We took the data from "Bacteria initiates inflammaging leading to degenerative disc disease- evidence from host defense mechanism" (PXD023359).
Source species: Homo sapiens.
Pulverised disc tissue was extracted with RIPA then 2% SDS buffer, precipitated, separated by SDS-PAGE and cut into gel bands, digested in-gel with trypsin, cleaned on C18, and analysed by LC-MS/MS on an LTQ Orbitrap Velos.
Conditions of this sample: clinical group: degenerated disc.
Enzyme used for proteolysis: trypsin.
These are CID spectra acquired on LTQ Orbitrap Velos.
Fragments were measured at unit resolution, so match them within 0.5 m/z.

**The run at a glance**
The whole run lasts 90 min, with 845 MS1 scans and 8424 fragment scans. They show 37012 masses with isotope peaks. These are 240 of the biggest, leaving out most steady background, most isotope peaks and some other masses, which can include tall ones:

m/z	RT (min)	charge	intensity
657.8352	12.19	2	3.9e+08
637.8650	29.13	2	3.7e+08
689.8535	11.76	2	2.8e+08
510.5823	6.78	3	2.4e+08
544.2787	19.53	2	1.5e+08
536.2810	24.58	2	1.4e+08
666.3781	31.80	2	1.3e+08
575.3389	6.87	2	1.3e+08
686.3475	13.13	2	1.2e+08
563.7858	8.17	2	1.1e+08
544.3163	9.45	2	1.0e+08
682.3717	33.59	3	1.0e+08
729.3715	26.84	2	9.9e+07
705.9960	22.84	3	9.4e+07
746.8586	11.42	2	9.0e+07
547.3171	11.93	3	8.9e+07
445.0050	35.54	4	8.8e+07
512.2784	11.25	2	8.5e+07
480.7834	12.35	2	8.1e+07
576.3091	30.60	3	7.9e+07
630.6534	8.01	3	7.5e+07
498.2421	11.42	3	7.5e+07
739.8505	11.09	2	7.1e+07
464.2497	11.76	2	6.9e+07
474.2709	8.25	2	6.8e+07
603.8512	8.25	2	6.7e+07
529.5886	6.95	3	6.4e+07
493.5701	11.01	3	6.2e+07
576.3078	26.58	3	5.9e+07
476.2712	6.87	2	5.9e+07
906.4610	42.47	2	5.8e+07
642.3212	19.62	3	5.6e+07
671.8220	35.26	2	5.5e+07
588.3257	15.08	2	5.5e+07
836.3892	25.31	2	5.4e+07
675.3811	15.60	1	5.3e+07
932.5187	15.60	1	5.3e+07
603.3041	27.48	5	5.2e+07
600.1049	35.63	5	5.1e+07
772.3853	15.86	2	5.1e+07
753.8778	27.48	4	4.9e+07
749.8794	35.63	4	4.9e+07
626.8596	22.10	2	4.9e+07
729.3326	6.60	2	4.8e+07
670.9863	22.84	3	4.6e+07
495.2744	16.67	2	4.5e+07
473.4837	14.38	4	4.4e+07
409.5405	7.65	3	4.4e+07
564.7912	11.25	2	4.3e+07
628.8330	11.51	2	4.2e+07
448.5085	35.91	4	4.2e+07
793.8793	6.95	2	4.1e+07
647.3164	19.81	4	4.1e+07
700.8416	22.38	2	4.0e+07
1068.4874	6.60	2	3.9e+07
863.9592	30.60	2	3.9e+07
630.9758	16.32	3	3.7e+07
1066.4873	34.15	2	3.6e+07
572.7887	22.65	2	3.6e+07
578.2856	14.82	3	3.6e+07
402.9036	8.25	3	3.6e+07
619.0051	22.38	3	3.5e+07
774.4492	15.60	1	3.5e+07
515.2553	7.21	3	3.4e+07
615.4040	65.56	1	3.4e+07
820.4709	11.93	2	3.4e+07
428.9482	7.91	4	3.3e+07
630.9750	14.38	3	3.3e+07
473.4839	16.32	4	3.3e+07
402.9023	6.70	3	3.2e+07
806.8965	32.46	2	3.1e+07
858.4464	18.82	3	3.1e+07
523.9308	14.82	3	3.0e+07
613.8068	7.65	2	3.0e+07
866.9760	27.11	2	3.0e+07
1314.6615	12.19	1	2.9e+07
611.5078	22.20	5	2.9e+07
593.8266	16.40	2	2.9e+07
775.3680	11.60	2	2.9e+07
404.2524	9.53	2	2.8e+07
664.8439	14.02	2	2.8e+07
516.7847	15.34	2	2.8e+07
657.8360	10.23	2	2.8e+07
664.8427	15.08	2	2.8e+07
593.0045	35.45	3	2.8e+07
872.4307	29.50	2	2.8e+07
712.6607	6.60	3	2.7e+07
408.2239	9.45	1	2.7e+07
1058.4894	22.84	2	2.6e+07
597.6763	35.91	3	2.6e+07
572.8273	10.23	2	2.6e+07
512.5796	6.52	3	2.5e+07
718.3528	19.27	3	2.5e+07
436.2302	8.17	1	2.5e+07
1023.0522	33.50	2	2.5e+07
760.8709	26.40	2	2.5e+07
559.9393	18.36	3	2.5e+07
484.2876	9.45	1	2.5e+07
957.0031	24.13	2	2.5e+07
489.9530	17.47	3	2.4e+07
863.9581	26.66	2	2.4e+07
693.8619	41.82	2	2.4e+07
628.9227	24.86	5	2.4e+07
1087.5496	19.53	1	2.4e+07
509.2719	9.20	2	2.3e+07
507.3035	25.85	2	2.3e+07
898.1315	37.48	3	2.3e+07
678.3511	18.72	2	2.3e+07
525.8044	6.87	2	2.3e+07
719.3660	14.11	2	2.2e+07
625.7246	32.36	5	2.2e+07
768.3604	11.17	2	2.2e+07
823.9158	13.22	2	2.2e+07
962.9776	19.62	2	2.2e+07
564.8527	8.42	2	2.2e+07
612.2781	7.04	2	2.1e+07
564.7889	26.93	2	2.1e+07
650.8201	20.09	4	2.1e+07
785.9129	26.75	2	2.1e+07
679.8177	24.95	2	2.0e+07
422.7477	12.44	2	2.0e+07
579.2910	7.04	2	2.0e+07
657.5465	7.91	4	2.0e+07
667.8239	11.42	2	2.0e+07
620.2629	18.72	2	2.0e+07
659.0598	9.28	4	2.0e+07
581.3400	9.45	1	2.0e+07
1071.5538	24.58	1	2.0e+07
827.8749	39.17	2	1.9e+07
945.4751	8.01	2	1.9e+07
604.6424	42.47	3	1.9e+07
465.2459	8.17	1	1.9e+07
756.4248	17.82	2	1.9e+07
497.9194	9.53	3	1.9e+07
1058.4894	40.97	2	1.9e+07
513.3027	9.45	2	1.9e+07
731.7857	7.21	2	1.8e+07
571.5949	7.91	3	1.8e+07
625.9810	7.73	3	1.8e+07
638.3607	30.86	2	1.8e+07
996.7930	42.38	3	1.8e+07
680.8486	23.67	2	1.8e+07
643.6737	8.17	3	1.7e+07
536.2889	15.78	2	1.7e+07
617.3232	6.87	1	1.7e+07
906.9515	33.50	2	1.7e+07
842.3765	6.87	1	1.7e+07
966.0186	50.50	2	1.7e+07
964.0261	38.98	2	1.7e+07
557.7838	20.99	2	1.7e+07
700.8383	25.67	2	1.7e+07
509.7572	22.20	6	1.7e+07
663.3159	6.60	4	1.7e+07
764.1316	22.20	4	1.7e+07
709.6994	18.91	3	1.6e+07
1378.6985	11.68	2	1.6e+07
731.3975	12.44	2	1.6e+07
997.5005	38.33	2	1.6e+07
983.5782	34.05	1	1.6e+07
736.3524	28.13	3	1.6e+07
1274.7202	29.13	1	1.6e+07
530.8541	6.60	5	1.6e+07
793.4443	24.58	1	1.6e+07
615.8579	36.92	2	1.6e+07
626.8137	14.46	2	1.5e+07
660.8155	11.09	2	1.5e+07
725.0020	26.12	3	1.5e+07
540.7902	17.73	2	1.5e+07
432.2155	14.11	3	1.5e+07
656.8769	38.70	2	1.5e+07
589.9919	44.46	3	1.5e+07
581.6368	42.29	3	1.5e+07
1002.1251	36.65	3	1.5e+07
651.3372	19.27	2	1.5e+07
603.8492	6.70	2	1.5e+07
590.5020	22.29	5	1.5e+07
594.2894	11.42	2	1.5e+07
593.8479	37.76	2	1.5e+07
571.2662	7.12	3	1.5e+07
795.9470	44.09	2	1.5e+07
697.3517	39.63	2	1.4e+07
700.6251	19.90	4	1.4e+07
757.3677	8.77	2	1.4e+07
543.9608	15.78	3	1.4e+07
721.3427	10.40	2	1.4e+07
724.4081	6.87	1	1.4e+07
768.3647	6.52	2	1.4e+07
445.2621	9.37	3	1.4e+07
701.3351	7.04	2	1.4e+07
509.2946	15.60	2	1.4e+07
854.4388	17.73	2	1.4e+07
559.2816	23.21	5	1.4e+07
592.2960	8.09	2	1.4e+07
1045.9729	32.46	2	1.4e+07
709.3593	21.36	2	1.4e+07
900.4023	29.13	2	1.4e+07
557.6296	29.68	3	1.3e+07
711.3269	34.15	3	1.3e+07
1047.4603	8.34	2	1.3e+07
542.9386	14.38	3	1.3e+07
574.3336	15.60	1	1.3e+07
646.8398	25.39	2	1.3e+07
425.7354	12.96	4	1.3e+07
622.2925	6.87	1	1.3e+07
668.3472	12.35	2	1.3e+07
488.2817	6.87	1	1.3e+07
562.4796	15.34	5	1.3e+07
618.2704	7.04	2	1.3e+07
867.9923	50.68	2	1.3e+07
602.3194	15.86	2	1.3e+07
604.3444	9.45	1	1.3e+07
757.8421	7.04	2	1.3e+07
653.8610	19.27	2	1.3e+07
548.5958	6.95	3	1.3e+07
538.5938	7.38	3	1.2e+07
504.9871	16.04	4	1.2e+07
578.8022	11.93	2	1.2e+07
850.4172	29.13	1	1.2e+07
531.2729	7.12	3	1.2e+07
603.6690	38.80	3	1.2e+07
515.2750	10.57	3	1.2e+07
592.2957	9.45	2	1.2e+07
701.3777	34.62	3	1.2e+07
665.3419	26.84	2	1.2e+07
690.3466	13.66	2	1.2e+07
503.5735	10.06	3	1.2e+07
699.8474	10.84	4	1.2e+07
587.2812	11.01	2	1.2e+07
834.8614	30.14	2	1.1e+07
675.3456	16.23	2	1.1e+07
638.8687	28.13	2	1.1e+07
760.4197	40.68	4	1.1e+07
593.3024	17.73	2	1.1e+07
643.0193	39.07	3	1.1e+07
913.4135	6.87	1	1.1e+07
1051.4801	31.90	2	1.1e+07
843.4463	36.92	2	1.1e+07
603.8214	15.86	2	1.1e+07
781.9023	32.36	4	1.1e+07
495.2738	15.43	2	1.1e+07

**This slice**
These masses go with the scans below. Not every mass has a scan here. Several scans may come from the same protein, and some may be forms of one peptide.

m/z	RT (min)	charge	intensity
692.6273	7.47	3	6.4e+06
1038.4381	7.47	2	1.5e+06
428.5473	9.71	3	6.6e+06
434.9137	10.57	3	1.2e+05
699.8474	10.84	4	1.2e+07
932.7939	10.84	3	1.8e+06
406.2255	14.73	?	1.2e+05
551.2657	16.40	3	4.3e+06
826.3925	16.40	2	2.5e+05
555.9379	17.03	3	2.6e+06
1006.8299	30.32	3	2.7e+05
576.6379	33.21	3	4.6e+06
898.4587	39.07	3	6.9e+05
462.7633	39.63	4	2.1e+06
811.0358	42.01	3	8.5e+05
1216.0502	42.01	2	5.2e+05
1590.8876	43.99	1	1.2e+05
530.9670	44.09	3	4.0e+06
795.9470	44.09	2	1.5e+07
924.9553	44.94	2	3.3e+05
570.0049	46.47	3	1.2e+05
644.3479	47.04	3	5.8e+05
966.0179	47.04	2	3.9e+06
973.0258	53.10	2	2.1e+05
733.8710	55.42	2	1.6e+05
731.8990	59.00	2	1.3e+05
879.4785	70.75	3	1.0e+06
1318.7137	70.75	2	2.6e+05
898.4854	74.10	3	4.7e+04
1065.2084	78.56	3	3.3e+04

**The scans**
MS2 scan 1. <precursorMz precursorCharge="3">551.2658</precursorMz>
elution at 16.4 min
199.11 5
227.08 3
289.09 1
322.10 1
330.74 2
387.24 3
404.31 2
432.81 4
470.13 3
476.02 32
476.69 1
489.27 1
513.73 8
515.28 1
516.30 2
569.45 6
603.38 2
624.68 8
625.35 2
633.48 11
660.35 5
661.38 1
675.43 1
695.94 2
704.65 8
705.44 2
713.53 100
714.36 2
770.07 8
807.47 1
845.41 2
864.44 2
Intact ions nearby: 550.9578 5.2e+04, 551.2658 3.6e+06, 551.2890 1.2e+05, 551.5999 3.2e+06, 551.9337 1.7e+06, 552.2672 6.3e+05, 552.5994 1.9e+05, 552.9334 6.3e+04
Annotated peaks: 660.35 = y6; 404.31 = y7++; 864.44 = y8; 432.81 = y8++; 569.45 = y10++; 633.48 = y11++; 713.53 = y12++; 476.02 = y12+++; 770.07 = y13++; 513.73 = y13+++; 227.08 = b2; 387.24 = b3; 515.28 = b4; 845.41 = b7; 661.38 = y6 iso1
Plausible peptides: {"LLC[+57.0215]QC[+57.0215]LGFGSGHFR": "99%"}

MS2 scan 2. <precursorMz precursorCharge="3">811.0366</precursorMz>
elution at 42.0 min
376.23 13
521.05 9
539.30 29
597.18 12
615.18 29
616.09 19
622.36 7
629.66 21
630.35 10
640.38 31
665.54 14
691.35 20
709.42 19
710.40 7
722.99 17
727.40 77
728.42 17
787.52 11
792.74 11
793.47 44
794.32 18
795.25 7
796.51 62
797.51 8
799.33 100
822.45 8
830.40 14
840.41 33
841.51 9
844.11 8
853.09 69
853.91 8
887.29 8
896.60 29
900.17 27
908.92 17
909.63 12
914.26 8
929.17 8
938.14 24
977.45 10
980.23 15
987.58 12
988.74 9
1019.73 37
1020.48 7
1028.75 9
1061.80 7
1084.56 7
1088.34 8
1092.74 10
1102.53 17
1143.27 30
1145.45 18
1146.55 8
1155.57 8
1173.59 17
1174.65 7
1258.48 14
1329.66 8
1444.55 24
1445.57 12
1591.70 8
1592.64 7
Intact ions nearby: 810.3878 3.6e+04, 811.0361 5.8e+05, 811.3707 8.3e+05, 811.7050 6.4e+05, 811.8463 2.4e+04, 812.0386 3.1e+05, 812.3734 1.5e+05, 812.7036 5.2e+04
Annotated peaks: 376.23 = y3; 539.30 = y4; 640.38 = y5; 727.40 = y6; 840.41 = y7; 987.58 = y8; 1102.53 = y9; 1173.59 = y10; 908.92 = y16++; 615.18 = b5; 914.26 = b8; 1088.34 = b9; 1145.45 = b10; 1258.48 = b11; 629.66 = b11++; 1329.66 = b12; 665.54 = b12++; 1444.55 = b13; 722.99 = b13++; 1591.70 = b14; 796.51 = b14++; 853.09 = b15++; 896.60 = b16++; 1028.75 = b18++; 1092.74 = b19++; 1143.27 = b20++; 622.36 = y5-H2O; 709.42 = y6-H2O; 822.45 = y7-H2O; 1084.56 = y9-H2O; 1155.57 = y10-H2O; 900.17 = y16-H2O++; 597.18 = b5-H2O; 787.52 = b14-H2O++; 844.11 = b15-H2O++; 887.29 = b16-H2O++; 938.14 = b17-H2O++; 1019.73 = b18-H2O++; 728.42 = y6 iso1; 841.51 = y7 iso1; 988.74 = y8 iso1; 1146.55 = b10 iso1; 1174.65 = y10 iso1; 1445.57 = b13 iso1; 1592.64 = b14 iso1
Plausible peptides: {"FGSYC[+57.0215]PTTC[+71.0371]GIADFLSTYQTK": "90%"}

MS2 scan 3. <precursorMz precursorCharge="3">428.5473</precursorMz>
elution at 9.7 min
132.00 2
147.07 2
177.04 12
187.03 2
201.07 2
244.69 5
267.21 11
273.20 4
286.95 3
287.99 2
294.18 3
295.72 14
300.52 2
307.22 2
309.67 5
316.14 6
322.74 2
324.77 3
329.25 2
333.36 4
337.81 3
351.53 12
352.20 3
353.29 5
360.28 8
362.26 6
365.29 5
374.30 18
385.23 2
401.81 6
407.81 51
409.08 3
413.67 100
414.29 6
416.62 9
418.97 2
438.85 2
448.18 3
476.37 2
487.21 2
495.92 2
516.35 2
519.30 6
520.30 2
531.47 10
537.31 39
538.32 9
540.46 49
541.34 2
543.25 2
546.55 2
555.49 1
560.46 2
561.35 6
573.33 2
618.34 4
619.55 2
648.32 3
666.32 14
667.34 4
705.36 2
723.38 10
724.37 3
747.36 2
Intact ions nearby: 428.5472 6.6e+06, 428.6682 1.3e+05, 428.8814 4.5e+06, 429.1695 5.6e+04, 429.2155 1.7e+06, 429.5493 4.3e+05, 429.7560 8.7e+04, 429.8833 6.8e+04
Annotated peaks: 294.18 = y2; 537.31 = y4; 747.36 = b6; 374.30 = b6++; 495.92 = b8++; 519.30 = y4-H2O; 520.30 = y4-H2O iso1; 538.32 = y4 iso1
Plausible peptides: {"RLMMSKENM[+15.9949]K": "95%"}

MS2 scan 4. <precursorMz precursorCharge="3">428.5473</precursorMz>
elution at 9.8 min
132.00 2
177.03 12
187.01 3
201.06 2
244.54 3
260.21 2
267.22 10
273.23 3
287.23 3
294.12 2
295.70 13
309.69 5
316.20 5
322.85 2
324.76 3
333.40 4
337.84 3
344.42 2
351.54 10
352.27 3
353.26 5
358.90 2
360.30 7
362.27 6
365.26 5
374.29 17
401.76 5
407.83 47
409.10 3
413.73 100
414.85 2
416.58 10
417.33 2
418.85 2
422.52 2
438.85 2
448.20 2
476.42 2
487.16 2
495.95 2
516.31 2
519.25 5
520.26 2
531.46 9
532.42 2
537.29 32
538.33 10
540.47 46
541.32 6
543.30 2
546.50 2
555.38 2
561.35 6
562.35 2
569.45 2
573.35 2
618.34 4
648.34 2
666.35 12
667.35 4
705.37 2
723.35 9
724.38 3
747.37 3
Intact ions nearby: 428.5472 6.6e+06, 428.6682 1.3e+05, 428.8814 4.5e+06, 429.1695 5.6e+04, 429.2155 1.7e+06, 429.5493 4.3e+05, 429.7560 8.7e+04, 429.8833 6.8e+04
Same precursor as scan 3 and at about the same time. Shared peaks include scan 3's b6, b6++, b8++, y2 and y4.
Annotated peaks: 294.12 = y2; 537.29 = y4; 747.37 = b6; 374.29 = b6++; 438.85 = b7++; 495.95 = b8++; 569.45 = b9++; 519.25 = y4-H2O; 520.26 = y4-H2O iso1; 538.33 = y4 iso1
Plausible peptides: {"RLMMSKENM[+15.9949]K": "99%"}

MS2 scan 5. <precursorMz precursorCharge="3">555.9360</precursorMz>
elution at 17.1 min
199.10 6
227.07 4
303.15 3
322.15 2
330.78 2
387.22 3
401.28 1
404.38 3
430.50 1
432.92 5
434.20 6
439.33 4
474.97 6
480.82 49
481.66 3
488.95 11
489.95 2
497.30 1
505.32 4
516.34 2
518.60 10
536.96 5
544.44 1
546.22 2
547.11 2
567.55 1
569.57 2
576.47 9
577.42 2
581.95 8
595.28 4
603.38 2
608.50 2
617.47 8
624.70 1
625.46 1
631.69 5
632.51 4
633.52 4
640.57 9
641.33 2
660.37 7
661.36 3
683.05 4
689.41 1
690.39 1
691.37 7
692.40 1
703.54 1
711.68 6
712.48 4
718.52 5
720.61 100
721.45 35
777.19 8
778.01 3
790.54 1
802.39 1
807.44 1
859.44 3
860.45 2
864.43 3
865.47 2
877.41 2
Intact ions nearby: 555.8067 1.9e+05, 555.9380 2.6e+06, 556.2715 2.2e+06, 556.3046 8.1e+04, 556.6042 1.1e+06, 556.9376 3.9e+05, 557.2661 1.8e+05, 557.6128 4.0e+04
Against scan 1, the neutral mass is about 14.01 Da heavier. Recurring here: that scan's b2, b3, y6, y7++, y8 and y8++. Moved by the same mass, divided by the ion's charge: that scan's b7 to 859.44, y10++ to 576.47, y11++ to 640.57, y12++ to 720.61, y12+++ to 480.82.
Annotated peaks: 603.38 = y5; 660.37 = y6; 404.38 = y7++; 864.43 = y8; 432.92 = y8++; 488.95 = y9++; 576.47 = y10++; 640.57 = y11++; 720.61 = y12++; 480.82 = y12+++; 518.60 = y13+++; 227.07 = b2; 387.22 = b3; 859.44 = b7; 199.10 = a2; 661.36 = y6 iso1; 860.45 = b7 iso1; 865.47 = y8 iso1
Plausible peptides: {"LLC[+57.0215]QC[+71.0371]LGFGSGHFR": "90%"}

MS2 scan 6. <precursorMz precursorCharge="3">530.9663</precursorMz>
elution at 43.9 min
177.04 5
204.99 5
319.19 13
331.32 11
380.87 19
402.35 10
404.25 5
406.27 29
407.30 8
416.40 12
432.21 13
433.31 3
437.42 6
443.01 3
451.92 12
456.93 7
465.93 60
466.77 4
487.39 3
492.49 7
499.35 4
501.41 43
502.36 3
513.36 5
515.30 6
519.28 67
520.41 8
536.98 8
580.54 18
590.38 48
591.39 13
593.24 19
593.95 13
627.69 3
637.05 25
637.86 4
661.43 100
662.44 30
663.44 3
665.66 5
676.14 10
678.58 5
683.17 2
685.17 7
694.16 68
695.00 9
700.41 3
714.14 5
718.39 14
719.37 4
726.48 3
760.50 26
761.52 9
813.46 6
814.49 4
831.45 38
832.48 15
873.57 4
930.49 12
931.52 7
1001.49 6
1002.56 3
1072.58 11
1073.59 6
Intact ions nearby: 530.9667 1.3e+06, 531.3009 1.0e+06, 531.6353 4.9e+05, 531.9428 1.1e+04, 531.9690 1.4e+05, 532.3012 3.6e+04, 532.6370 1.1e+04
Annotated peaks: 406.27 = y4; 519.28 = y5; 590.38 = y6; 661.43 = y7; 331.32 = y7++; 760.50 = y8; 380.87 = y8++; 873.57 = y9; 437.42 = y9++; 580.54 = y12++; 665.66 = y14++; 694.16 = y15++; 204.99 = b2; 432.21 = b5; 718.39 = b8; 831.45 = b9; 416.40 = b9++; 930.49 = b10; 465.93 = b10++; 1072.58 = b12; 536.98 = b12++; 593.24 = b13++; 515.30 = b6-H2O; 700.41 = b8-H2O; 813.46 = b9-H2O; 177.04 = a2; 404.25 = a5; 319.19 = y3 or b4; 501.41 = b11++ or y10++; 637.05 = y13++ or b14++; 433.31 = b5 iso1; 520.41 = y5 iso1; 591.39 = y6 iso1; 662.44 = y7 iso1; 719.37 = b8 iso1; 761.52 = y8 iso1; 814.49 = b9-H2O iso1; 832.48 = b9 iso1; 931.52 = b10 iso1; 1073.59 = b12 iso1
Plausible peptides: {"GFGGLTGQIVAALSTAK": "99%"}

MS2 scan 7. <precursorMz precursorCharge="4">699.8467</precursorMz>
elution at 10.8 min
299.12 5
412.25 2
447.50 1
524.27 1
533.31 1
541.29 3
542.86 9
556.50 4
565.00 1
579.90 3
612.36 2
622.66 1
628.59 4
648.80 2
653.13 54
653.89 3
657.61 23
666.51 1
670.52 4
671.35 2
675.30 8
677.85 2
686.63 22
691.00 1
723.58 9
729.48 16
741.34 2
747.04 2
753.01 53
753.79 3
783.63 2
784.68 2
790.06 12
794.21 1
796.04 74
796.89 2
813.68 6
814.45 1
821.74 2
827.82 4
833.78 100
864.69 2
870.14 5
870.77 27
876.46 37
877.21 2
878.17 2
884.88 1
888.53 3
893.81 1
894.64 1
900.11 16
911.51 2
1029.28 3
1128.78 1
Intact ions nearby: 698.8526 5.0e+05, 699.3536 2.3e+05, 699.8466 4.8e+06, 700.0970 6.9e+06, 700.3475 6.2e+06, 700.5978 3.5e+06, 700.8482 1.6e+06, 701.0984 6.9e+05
Annotated peaks: 670.52 = y6; 911.51 = y8; 556.50 = y10++; 813.68 = y14++; 542.86 = y14+++; 1029.28 = y17++; 686.63 = y17+++; 729.48 = y18+++; 753.01 = y19+++; 796.04 = y20+++; 833.78 = y21+++; 876.46 = y22+++; 299.12 = b3; 412.25 = b4; 541.29 = b5; 790.06 = y20-H2O+++ or y20-NH3+++; 900.11 = y23+++ or b8; 671.35 = y6 iso1
Plausible peptides: {"VAQLEAQC[+57.0215]QE[+14.0157]PC[+57.0215]KD[+14.0157]TVQIHDITGK": "55%", "VAQLEAQC[+57.0215]QE[+14.0157]PC[+57.0215]K[+14.0157]DTVQIHDITGK": "25%"}
Too few site-determining ions to place the modification firmly.

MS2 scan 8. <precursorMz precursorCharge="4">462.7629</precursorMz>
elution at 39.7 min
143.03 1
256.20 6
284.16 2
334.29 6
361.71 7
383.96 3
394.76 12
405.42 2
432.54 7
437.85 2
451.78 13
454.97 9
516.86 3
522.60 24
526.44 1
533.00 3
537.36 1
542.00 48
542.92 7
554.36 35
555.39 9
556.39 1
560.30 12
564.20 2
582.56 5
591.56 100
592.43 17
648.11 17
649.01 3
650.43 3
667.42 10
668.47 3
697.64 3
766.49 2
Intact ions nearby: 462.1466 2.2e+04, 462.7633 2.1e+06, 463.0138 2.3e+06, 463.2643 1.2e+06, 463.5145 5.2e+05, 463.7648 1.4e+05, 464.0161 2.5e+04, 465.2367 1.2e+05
Annotated peaks: -
Plausible peptides: unknown

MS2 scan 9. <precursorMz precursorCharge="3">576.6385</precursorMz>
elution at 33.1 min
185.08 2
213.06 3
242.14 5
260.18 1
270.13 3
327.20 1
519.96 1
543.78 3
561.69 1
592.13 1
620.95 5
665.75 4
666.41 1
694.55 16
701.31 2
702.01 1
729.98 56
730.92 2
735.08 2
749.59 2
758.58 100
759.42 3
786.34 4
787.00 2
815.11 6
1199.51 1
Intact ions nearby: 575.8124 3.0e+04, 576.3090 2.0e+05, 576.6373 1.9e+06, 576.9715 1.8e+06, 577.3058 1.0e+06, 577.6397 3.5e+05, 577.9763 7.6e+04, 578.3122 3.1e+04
Annotated peaks: 665.75 = y11++; 694.55 = y12++; 729.98 = y13++; 758.58 = y14++; 815.11 = y15++; 543.78 = y15+++; 213.06 = b2; 270.13 = b3; 185.08 = a2
Plausible peptides: {"VIGAGEFGE[+14.0157]VYKGM[+15.9949]LK": "20%", "VIGAGE[+14.0157]FGEVYKGM[+15.9949]LK": "15%"}
Too few site-determining ions to place the modification firmly.

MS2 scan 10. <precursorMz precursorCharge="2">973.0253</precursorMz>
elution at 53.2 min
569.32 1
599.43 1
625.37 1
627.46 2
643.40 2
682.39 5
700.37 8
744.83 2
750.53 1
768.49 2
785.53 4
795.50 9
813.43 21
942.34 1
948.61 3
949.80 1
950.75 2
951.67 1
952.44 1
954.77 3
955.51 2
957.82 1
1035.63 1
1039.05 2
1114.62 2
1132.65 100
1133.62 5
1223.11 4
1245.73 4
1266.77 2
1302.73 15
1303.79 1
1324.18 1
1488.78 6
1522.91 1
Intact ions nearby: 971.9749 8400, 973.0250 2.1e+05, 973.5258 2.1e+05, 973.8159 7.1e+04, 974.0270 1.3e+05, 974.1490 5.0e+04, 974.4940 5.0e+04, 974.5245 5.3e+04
Annotated peaks: 948.61 = y8; 1132.65 = y10; 1245.73 = y11; 1302.73 = y12; 1488.78 = y13; 744.83 = y13++; 643.40 = b5; 700.37 = b6; 813.43 = b7; 1114.62 = y10-H2O; 625.37 = b5-H2O; 682.39 = b6-H2O; 795.50 = b7-H2O; 785.53 = a7; 949.80 = y8 iso1; 1133.62 = y10 iso1; 1303.79 = y12 iso1
Plausible peptides: {"ITE[+14.0157]VWGIPSPIDTVFTR": "35%"}

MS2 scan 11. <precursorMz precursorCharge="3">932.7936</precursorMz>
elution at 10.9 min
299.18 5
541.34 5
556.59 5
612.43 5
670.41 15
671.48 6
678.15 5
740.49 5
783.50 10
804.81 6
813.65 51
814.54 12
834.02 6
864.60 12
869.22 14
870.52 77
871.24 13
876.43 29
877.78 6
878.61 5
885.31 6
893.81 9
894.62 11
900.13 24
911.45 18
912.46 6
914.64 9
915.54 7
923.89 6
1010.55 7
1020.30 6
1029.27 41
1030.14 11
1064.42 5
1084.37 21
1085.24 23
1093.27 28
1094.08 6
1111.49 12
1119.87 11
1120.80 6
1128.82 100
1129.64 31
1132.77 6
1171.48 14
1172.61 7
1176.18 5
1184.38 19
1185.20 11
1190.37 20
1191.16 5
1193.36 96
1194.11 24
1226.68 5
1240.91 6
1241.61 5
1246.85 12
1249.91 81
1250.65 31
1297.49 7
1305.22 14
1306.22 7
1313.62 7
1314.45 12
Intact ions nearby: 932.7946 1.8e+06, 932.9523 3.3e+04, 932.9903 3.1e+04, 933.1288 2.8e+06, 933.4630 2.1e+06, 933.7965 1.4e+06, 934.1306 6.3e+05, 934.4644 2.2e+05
Annotated peaks: 670.41 = y6; 783.50 = y7; 911.45 = y8; 1010.55 = y9; 1111.49 = y10; 813.65 = y14++; 1029.27 = y17++; 1093.27 = y18++; 1128.82 = y19++; 1193.36 = y20++; 1249.91 = y21++; 1313.62 = y22++; 299.18 = b3; 541.34 = b5; 612.43 = b6; 740.49 = b7; 1171.48 = b10; 893.81 = b15++; 1132.77 = b19++; 1190.37 = b20++; 1246.85 = b21++; 1250.65 = b11-H2O; 900.13 = b8 or y23+++; 671.48 = y6 iso1; 912.46 = y8 iso1; 1172.61 = b10 iso1
Plausible peptides: {"VAQLEAQC[+57.0215]QE[+14.0157]PC[+57.0215]KD[+14.0157]TVQIHDITGK": "45%", "VAQLEAQC[+57.0215]QE[+14.0157]PC[+57.0215]K[+14.0157]DTVQIHDITGK": "45%"}
Too few site-determining ions to place the modification firmly.

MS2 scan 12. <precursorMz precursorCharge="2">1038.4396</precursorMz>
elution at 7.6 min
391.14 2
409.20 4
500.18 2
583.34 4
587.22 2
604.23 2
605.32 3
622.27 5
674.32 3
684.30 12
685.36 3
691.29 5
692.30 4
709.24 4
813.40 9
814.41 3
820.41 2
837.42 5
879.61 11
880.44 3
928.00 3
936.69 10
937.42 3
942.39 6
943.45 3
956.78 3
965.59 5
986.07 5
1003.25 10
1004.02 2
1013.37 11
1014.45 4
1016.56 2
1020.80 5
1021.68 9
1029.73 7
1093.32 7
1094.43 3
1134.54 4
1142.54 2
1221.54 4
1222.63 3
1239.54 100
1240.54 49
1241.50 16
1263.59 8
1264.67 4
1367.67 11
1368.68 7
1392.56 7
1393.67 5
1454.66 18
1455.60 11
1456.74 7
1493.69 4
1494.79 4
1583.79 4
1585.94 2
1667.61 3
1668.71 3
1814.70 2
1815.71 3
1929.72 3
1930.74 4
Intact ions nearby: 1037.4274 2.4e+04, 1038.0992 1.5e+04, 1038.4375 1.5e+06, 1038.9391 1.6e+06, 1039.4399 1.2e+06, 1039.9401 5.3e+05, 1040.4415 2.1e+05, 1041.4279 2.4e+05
Annotated peaks: -
Plausible peptides: no peptide assigned

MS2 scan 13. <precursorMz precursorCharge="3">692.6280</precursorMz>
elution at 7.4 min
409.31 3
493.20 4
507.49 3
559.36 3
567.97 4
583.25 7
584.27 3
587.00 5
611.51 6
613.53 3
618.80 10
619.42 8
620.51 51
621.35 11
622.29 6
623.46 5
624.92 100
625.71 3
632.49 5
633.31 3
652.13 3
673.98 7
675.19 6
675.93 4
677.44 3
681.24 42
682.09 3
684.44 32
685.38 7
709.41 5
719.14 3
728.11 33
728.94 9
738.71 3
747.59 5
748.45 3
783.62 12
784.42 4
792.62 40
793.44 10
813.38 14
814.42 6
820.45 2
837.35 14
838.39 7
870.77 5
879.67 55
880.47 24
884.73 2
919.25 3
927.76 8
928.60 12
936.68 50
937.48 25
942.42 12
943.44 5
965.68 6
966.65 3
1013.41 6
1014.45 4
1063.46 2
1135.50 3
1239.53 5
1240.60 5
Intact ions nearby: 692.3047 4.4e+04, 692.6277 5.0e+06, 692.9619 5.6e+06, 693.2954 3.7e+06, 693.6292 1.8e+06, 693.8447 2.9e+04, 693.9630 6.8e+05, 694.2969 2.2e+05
Annotated peaks: 583.25 = y4; 813.38 = y6; 942.42 = y7; 1013.41 = y8; 1239.53 = y10; 620.51 = y10++; 728.11 = y12++; 879.67 = y14++; 936.68 = y15++; 624.92 = y15+++; 709.41 = b6; 837.35 = b7; 1063.46 = b9; 567.97 = b10++; 632.49 = b11++; 618.80 = y15-H2O+++; 681.24 = a6; 684.44 = y11++ or y5; 584.27 = y4 iso1; 814.42 = y6 iso1; 838.39 = b7 iso1; 943.44 = y7 iso1; 1014.45 = y8 iso1
Plausible peptides: {"GFNC[+57.0215]E[+14.0157]SKPEAEETC[+57.0215]FD[+14.0157]K": "65%", "GFNC[+57.0215]E[+14.0157]SKPEAEE[+14.0157]TC[+57.0215]FDK": "20%"}
Too few site-determining ions to place the modification firmly.

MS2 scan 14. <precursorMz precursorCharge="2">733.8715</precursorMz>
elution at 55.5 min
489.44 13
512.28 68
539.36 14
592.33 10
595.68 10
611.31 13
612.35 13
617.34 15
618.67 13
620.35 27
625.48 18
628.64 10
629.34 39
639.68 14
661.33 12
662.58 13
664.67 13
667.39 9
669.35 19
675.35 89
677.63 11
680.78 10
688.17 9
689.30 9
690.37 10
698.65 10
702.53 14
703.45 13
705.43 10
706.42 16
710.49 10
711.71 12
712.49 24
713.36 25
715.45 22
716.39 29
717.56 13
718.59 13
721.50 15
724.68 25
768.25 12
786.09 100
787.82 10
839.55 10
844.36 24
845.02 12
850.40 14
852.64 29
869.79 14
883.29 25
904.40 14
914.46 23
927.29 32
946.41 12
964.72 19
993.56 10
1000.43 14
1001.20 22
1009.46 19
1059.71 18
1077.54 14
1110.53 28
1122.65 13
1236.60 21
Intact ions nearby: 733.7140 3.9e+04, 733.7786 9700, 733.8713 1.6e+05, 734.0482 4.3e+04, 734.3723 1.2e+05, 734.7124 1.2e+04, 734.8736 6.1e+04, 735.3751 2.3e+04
Annotated peaks: 850.40 = y7; 1110.53 = y9; 617.34 = b5; 904.40 = b7; 1236.60 = b10; 713.36 = b6-NH3
Plausible peptides: {"DQLPYIC[+71.0371]QFGIV": "40%"}

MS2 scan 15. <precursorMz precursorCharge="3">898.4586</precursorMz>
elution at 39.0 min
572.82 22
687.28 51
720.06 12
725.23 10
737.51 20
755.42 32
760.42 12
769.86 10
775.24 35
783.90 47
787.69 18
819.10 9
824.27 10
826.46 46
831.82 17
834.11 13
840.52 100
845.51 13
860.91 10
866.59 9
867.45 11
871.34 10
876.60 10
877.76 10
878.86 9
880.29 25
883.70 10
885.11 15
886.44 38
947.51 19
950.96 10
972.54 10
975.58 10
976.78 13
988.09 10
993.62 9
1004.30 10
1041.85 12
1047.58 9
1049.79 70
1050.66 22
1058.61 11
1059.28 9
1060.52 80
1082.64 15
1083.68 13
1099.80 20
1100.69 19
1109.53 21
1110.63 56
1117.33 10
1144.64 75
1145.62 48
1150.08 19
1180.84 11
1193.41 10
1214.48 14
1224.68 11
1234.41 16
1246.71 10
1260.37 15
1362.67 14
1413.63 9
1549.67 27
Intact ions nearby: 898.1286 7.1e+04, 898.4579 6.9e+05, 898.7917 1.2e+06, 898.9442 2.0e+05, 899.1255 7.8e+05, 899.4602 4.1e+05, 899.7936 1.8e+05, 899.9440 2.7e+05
Annotated peaks: 737.51 = y6; 1047.58 = y9; 1144.64 = y10; 572.82 = y10++; 1059.28 = y19++; 1109.53 = y20++; 975.58 = b9; 725.23 = b13++; 1549.67 = b14; 824.27 = b15++; 1099.80 = b20++; 1260.37 = b23++; 947.51 = a9; 775.24 = b7 or b14++; 1150.08 = b21++ or y21-H2O++; 1145.62 = y10 iso1
Plausible peptides: {"FTQVTPTSLSAQ[+0.9840]WTPPNVQLTGYR": "40%", "FTQ[+0.9840]VTPTSLSAQWTPPNVQLTGYR": "40%"}
Too few site-determining ions to place the modification firmly.

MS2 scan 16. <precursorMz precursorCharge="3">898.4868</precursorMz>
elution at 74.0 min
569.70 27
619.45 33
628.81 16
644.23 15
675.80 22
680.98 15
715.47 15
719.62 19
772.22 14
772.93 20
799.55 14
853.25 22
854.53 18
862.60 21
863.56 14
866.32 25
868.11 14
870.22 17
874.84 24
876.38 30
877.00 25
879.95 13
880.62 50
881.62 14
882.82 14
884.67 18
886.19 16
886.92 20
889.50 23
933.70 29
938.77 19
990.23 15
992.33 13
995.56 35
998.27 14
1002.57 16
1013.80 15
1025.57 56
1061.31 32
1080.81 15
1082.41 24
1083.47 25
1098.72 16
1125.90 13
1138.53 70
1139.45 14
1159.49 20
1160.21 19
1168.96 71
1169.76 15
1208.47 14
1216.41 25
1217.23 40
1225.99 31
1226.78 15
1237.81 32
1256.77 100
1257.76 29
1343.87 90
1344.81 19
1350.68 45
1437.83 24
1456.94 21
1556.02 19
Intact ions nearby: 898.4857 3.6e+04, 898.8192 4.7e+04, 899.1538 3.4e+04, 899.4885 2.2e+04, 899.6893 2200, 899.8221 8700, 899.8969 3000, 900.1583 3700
Annotated peaks: -
Plausible peptides: unassigned

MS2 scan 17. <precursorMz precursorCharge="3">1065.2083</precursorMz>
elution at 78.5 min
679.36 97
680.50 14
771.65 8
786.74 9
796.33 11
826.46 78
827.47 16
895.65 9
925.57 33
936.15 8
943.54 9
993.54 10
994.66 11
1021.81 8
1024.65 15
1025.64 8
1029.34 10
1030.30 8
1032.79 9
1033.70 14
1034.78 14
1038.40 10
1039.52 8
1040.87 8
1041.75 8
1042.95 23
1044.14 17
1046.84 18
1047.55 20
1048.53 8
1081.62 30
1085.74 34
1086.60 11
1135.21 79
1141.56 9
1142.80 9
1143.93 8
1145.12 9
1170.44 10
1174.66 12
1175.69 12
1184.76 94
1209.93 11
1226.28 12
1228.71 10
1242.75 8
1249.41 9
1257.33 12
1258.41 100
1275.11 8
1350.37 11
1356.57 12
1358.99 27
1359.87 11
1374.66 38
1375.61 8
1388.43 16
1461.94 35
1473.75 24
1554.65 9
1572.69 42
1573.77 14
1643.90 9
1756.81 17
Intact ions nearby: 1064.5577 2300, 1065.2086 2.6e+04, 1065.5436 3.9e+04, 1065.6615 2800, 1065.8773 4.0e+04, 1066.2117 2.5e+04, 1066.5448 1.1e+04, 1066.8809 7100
Annotated peaks: 679.36 = y5; 826.46 = y6; 925.57 = y7; 1024.65 = y8; 1081.62 = y9; 1275.11 = y23++; 1174.66 = b10; 1374.66 = b12; 1473.75 = b13; 1572.69 = b14; 1643.90 = b15; 1756.81 = b16; 1085.74 = b20++; 1135.21 = b21++; 1184.76 = b22++; 1258.41 = b23++; 1388.43 = b25++; 1461.94 = b26++; 1356.57 = b12-H2O; 1249.41 = b23-H2O++; 680.50 = y5 iso1; 827.47 = y6 iso1; 1025.64 = y8 iso1; 1375.61 = b12 iso1; 1573.77 = b14 iso1
Plausible peptides: {"C[+57.0215]EVIE[+14.0157]GLEDDTVVVALDLQGVVFPYFPR": "10%", "C[+57.0215]EVIEGLE[+14.0157]DDTVVVALDLQGVVFPYFPR": "10%", "C[+57.0215]E[+14.0157]VIEGLEDDTVVVALDLQGVVFPYFPR": "10%"}
Too few site-determining ions to place the modification firmly.

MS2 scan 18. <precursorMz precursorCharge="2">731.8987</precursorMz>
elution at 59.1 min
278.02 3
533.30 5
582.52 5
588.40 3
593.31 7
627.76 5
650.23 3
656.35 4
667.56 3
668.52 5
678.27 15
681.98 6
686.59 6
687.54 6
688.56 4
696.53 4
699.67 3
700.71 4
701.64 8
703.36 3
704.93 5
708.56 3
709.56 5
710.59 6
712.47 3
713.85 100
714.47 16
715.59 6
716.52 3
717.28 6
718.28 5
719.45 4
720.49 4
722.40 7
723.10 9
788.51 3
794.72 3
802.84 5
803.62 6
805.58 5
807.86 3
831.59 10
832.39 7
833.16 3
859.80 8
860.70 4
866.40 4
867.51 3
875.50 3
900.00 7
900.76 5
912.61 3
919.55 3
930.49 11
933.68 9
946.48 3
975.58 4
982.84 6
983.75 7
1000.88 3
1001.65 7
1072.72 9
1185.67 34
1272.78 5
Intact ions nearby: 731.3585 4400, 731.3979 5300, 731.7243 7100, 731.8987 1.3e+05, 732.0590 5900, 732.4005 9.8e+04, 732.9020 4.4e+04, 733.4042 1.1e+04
Annotated peaks: 831.59 = b9; 1001.65 = b11; 1072.72 = b12; 1185.67 = b13; 1272.78 = b14; 930.49 = y10 or b10; 723.10 = p-H2O++
Plausible peptides: {"GFGGLTGQIVAALSTA": "99%"}

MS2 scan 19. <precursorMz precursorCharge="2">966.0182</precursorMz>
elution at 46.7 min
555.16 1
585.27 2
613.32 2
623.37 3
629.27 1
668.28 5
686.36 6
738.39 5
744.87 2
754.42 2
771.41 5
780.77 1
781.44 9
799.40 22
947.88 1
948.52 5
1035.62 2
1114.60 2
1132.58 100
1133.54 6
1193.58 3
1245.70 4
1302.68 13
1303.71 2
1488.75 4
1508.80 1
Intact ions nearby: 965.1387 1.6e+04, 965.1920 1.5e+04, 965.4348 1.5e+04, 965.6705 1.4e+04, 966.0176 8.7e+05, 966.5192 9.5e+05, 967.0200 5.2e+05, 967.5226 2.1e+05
Annotated peaks: 623.37 = y5; 738.39 = y6; 948.52 = y8; 1132.58 = y10; 1245.70 = y11; 1302.68 = y12; 1488.75 = y13; 686.36 = b6; 799.40 = b7; 1193.58 = b11; 1508.80 = b14; 1114.60 = y10-H2O; 668.28 = b6-H2O; 781.44 = b7-H2O; 771.41 = a7; 1133.54 = y10 iso1; 1303.71 = y12 iso1
Plausible peptides: {"ITEVWGIPSPIDTVFTR": "99%"}

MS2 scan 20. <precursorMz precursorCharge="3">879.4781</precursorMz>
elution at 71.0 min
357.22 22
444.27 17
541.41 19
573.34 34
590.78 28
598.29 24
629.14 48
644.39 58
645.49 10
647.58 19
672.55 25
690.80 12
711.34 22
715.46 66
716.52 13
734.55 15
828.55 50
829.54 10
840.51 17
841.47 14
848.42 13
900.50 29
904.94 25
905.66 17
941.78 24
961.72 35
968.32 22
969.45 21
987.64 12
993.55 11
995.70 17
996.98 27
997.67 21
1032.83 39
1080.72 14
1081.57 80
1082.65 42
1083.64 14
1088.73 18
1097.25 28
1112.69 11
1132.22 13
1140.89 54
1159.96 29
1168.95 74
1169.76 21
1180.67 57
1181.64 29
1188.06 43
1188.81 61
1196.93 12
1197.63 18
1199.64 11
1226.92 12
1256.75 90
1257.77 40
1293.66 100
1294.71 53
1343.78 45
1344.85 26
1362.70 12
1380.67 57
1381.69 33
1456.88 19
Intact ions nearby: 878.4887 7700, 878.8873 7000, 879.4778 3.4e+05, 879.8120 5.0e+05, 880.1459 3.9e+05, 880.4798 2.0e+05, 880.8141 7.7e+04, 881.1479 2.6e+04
Annotated peaks: 357.22 = y3; 444.27 = y4; 573.34 = y5; 644.39 = y6; 715.46 = y7; 828.55 = y8; 1088.73 = y10; 1256.75 = y12; 629.14 = y12++; 1343.78 = y13; 672.55 = y13++; 1456.88 = y14; 1168.95 = y22++; 598.29 = b6; 711.34 = b7; 840.51 = b8; 968.32 = b9; 1081.57 = b10; 541.41 = b10++; 1180.67 = b11; 1293.66 = b12; 647.58 = b12++; 1380.67 = b13; 690.80 = b13++; 848.42 = b16++; 904.94 = b17++; 961.72 = b18++; 996.98 = b19++; 1032.83 = b20++; 1097.25 = b21++; 1140.89 = b22++; 1197.63 = b23++; 1362.70 = b13-H2O; 645.49 = y6 iso1; 716.52 = y7 iso1; 829.54 = y8 iso1; 1082.65 = b10 iso1; 1181.64 = b11 iso1; 1257.77 = y12 iso1; 1294.71 = b12 iso1; 1344.85 = y13 iso1; 1381.69 = b13 iso1
Plausible peptides: {"NADPAELEQIVLSPAFILAAESLPK": "99%"}

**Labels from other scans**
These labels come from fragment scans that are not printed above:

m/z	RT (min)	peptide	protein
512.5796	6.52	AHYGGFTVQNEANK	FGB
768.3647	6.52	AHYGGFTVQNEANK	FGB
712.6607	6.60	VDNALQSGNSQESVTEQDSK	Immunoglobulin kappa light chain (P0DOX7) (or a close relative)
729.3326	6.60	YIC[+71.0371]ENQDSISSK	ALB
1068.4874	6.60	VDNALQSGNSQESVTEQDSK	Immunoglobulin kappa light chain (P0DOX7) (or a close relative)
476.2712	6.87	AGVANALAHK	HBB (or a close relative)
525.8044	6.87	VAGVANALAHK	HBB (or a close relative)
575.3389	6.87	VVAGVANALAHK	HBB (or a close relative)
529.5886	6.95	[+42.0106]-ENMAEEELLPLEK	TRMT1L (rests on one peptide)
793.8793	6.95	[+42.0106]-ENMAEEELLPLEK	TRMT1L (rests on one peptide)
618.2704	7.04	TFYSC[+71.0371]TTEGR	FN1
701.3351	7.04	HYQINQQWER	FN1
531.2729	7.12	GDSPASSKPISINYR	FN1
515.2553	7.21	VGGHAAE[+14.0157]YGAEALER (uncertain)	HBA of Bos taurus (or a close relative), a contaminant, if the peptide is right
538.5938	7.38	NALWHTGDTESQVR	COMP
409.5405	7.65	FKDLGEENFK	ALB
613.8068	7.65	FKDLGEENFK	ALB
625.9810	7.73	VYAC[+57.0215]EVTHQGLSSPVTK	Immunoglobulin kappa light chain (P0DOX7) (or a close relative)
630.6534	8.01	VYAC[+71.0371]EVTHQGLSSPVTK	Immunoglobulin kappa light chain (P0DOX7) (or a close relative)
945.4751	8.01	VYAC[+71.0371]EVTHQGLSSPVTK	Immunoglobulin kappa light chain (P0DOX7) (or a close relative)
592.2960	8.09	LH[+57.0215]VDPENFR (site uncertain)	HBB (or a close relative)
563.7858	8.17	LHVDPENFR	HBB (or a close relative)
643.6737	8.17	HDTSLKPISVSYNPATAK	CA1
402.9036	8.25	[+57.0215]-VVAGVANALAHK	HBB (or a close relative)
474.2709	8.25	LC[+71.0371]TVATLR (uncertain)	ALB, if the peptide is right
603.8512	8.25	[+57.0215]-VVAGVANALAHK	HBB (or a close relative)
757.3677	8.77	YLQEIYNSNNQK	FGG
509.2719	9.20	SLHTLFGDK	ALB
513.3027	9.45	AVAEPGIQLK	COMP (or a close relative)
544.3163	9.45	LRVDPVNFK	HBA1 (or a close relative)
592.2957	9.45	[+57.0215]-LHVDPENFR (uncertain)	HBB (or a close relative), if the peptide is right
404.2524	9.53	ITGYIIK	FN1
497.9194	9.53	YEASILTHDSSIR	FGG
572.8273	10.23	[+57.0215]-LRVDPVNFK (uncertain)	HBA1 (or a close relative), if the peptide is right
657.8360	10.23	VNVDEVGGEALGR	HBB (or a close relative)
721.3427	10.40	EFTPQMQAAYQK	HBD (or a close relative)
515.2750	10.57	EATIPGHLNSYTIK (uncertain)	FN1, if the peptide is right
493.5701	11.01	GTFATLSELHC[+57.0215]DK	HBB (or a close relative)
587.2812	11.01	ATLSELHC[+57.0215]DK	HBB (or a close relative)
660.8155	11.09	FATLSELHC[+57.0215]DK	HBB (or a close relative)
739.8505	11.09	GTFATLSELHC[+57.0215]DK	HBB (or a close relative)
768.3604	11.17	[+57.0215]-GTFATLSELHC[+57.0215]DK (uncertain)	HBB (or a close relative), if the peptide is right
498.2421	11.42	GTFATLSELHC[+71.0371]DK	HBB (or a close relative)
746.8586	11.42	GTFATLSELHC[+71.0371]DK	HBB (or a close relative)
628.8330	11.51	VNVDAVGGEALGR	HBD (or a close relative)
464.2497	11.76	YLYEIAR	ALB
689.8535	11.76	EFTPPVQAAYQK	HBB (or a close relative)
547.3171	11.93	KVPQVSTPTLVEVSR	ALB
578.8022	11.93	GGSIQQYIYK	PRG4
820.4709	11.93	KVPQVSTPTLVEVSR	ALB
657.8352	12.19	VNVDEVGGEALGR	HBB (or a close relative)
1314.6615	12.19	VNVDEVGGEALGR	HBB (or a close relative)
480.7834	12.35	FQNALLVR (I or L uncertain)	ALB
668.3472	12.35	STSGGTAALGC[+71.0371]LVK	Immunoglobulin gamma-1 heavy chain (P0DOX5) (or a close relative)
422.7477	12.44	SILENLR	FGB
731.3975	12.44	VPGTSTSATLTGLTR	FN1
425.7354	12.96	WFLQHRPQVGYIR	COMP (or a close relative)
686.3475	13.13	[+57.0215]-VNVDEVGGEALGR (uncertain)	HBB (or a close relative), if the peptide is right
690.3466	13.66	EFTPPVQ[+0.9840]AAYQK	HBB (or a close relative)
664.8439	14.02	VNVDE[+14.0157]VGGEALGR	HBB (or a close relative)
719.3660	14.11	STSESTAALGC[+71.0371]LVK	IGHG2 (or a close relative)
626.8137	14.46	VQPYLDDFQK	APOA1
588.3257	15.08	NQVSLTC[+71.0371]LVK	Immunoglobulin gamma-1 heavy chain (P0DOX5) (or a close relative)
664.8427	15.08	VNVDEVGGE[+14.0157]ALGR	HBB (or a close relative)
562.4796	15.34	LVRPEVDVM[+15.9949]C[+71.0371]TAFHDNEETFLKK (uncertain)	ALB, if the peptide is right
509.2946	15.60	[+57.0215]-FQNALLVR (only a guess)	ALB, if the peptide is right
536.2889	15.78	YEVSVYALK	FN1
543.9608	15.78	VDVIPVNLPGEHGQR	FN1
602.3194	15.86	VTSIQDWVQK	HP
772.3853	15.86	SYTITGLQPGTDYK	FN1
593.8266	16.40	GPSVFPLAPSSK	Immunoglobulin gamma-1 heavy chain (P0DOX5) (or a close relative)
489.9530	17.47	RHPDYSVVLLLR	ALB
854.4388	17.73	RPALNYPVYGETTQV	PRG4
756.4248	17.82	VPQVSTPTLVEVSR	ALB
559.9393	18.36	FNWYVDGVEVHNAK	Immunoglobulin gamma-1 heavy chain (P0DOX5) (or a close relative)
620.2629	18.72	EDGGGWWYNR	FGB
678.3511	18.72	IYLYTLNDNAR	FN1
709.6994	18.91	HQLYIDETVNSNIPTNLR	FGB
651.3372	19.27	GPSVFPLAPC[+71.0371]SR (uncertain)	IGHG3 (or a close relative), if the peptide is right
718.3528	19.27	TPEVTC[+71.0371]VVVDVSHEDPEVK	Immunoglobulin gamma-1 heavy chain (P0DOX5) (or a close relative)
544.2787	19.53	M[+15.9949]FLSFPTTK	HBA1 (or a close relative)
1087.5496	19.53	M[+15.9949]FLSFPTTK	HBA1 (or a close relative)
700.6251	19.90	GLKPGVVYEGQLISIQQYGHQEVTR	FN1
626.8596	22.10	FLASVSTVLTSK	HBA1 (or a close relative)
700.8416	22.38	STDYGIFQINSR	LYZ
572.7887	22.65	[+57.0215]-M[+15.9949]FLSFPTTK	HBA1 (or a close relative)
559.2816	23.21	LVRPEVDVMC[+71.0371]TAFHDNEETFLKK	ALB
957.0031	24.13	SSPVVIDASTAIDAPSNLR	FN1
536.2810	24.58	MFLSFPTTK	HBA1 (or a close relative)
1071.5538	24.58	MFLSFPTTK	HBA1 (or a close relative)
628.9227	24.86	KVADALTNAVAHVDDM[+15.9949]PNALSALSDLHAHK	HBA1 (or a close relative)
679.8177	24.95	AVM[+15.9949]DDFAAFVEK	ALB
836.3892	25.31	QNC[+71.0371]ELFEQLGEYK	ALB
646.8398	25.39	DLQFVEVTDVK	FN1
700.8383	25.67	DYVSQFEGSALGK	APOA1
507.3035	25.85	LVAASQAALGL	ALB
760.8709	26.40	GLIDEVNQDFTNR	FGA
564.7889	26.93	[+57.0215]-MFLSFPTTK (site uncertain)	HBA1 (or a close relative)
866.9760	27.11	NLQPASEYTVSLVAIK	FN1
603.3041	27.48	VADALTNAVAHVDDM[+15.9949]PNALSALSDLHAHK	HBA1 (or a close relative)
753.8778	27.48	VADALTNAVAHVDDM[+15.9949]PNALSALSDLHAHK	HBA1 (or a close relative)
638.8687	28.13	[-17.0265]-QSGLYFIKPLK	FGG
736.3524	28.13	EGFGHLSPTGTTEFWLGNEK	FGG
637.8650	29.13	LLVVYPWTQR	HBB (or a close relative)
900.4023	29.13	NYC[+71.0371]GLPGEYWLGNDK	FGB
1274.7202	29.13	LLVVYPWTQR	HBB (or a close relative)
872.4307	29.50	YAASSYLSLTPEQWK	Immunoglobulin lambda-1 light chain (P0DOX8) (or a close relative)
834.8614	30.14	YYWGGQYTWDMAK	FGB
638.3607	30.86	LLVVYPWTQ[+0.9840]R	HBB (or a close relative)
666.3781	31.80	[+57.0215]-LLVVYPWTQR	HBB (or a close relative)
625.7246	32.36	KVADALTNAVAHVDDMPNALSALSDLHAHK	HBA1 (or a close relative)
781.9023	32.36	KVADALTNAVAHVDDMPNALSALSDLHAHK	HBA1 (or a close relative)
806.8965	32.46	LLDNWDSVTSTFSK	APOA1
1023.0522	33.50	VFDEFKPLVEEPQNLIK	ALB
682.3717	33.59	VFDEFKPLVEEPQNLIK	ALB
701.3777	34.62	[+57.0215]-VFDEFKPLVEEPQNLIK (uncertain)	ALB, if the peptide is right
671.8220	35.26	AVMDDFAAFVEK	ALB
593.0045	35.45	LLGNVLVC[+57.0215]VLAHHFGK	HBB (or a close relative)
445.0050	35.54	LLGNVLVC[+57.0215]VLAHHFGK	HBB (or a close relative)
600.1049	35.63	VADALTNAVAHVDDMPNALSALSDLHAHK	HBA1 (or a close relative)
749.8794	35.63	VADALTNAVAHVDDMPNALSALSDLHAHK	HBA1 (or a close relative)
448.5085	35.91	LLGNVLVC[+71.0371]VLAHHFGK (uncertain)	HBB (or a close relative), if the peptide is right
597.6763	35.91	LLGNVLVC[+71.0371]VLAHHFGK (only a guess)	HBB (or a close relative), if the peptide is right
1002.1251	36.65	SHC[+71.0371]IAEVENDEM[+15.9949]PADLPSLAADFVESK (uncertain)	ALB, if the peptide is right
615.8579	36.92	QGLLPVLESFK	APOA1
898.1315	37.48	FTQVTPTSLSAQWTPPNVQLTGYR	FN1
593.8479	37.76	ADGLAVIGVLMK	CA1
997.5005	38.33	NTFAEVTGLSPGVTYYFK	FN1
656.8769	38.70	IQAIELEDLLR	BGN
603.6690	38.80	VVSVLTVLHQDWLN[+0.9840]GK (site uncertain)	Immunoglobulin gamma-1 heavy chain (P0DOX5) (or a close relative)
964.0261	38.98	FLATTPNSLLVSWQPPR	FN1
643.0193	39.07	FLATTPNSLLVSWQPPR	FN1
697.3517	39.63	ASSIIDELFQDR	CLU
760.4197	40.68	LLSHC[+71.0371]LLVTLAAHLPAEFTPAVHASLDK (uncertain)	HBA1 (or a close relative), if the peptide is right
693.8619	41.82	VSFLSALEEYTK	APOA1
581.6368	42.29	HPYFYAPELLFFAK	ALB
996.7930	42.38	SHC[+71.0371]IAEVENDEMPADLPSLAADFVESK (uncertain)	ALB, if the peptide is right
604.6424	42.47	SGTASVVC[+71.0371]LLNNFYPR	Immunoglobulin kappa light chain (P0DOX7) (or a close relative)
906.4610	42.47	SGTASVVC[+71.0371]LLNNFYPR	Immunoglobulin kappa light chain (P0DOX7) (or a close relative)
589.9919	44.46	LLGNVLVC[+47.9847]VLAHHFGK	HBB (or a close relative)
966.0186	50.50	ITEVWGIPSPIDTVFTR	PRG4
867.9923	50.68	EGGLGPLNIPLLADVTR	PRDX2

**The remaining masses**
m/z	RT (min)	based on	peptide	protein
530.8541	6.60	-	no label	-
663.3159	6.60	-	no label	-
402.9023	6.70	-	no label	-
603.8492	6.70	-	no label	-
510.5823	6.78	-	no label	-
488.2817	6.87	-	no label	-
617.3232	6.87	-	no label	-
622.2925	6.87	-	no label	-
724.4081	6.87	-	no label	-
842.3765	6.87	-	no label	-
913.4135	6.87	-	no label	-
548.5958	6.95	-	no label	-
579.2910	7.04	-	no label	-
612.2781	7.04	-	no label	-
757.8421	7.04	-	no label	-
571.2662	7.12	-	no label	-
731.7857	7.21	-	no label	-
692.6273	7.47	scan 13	GFNC[+57.0215]E[+14.0157]SKPEAEETC[+57.0215]FD[+14.0157]K (site uncertain)	FN1
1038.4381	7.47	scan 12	no label	-
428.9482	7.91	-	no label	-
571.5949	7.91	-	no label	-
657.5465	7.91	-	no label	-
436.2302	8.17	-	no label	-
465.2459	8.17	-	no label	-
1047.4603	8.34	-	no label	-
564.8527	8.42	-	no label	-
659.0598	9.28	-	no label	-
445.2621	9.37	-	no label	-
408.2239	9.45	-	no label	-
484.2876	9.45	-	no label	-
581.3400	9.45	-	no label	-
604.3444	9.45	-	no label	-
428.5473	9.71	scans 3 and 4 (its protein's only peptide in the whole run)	RLMMSKENM[+15.9949]K	UBE2V1 (or a close relative) (rests on one peptide)
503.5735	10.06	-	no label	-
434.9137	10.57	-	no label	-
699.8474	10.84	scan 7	VAQLEAQC[+57.0215]QE[+14.0157]PC[+57.0215]KD[+14.0157]TVQIHDITGK (uncertain)	FGG, if the peptide is right
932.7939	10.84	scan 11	VAQLEAQC[+57.0215]QE[+14.0157]PC[+57.0215]KD[+14.0157]TVQIHDITGK (site uncertain)	FGG
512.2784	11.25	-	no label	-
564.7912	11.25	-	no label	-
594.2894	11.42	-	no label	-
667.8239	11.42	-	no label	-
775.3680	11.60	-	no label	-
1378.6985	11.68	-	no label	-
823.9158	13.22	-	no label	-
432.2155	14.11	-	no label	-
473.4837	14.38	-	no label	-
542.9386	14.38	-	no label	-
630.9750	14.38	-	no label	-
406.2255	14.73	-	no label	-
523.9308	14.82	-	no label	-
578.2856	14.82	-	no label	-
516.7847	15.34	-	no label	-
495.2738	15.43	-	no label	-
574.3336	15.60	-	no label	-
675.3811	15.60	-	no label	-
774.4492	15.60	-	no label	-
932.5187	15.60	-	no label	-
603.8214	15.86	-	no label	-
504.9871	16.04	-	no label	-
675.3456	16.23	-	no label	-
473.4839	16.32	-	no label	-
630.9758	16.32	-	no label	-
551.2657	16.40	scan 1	LLC[+57.0215]QC[+57.0215]LGFGSGHFR	FN1
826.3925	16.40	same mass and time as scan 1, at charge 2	LLC[+57.0215]QC[+57.0215]LGFGSGHFR	FN1
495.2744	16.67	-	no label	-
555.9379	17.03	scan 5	LLC[+57.0215]QC[+71.0371]LGFGSGHFR	FN1
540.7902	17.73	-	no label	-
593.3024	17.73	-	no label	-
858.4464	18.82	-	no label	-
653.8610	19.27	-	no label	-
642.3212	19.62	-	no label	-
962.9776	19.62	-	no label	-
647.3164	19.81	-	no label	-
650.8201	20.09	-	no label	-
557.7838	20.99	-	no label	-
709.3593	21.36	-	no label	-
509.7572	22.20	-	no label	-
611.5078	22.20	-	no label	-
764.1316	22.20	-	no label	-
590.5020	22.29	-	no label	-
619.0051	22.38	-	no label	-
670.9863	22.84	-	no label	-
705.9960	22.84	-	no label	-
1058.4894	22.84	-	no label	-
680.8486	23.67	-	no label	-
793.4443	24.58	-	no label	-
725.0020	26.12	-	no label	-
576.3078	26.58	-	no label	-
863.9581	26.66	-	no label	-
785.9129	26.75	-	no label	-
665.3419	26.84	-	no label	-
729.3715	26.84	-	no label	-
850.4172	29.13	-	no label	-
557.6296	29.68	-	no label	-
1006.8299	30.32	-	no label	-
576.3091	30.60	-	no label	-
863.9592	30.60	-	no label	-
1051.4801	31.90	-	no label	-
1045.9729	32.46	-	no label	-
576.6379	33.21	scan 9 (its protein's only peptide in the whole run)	VIGAGEFGE[+14.0157]VYKGM[+15.9949]LK (only a guess)	EPHA2, if the peptide is right (rests on one peptide)
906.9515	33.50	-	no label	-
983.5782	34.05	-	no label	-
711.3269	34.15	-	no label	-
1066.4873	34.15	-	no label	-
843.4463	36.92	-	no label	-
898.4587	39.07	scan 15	FTQVTPTSLSAQ[+0.9840]WTPPNVQLTGYR (only a guess)	FN1, if the peptide is right
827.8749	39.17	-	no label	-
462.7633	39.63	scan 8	no label	-
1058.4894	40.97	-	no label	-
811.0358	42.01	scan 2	FGSYC[+57.0215]PTTC[+71.0371]GIADFLSTYQTK	FGG
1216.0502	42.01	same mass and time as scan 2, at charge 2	FGSYC[+57.0215]PTTC[+71.0371]GIADFLSTYQTK	FGG
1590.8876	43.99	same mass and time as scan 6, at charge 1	GFGGLTGQIVAALSTAK	PRG4
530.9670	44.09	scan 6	GFGGLTGQIVAALSTAK	PRG4
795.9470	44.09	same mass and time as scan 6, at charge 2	GFGGLTGQIVAALSTAK	PRG4
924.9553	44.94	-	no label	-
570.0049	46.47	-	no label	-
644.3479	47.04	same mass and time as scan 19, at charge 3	ITEVWGIPSPIDTVFTR	PRG4
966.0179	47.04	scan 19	ITEVWGIPSPIDTVFTR	PRG4
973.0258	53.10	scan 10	ITE[+14.0157]VWGIPSPIDTVFTR (only a guess)	PRG4, if the peptide is right
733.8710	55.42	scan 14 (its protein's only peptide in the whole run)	DQLPYIC[+71.0371]QFGIV (only a guess)	CLEC3B, if the peptide is right (rests on one peptide)
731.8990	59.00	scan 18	GFGGLTGQIVAALSTA	PRG4
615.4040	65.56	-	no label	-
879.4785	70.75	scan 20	NADPAELEQIVLSPAFILAAESLPK	COL6A3
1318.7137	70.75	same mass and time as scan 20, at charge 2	NADPAELEQIVLSPAFILAAESLPK	COL6A3
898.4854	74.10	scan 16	no label	-
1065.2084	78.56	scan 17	C[+57.0215]EVIE[+14.0157]GLEDDTVVVALDLQGVVFPYFPR (only a guess)	HAPLN1, if the peptide is right

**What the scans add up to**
- Scans 1, 5 and 13: 2 peptides of Fibronectin (FN1, P02751). These scans cover residues 84-100 and 2322-2335 of its 2477 residues. Scan 15 may belong here too.
- Scans 2 and 11: 2 peptides of Fibrinogen gamma chain (FGG, P02679). These scans cover residues 41-61 and 154-177 of its 453 residues. Scan 7 may belong here too.
- Scans 6, 18 and 19: 3 peptides of Proteoglycan 4 (PRG4, Q92954). These scans cover residues 1185-1201 and 1235-1251 of its 1404 residues. Scan 10 may belong here too.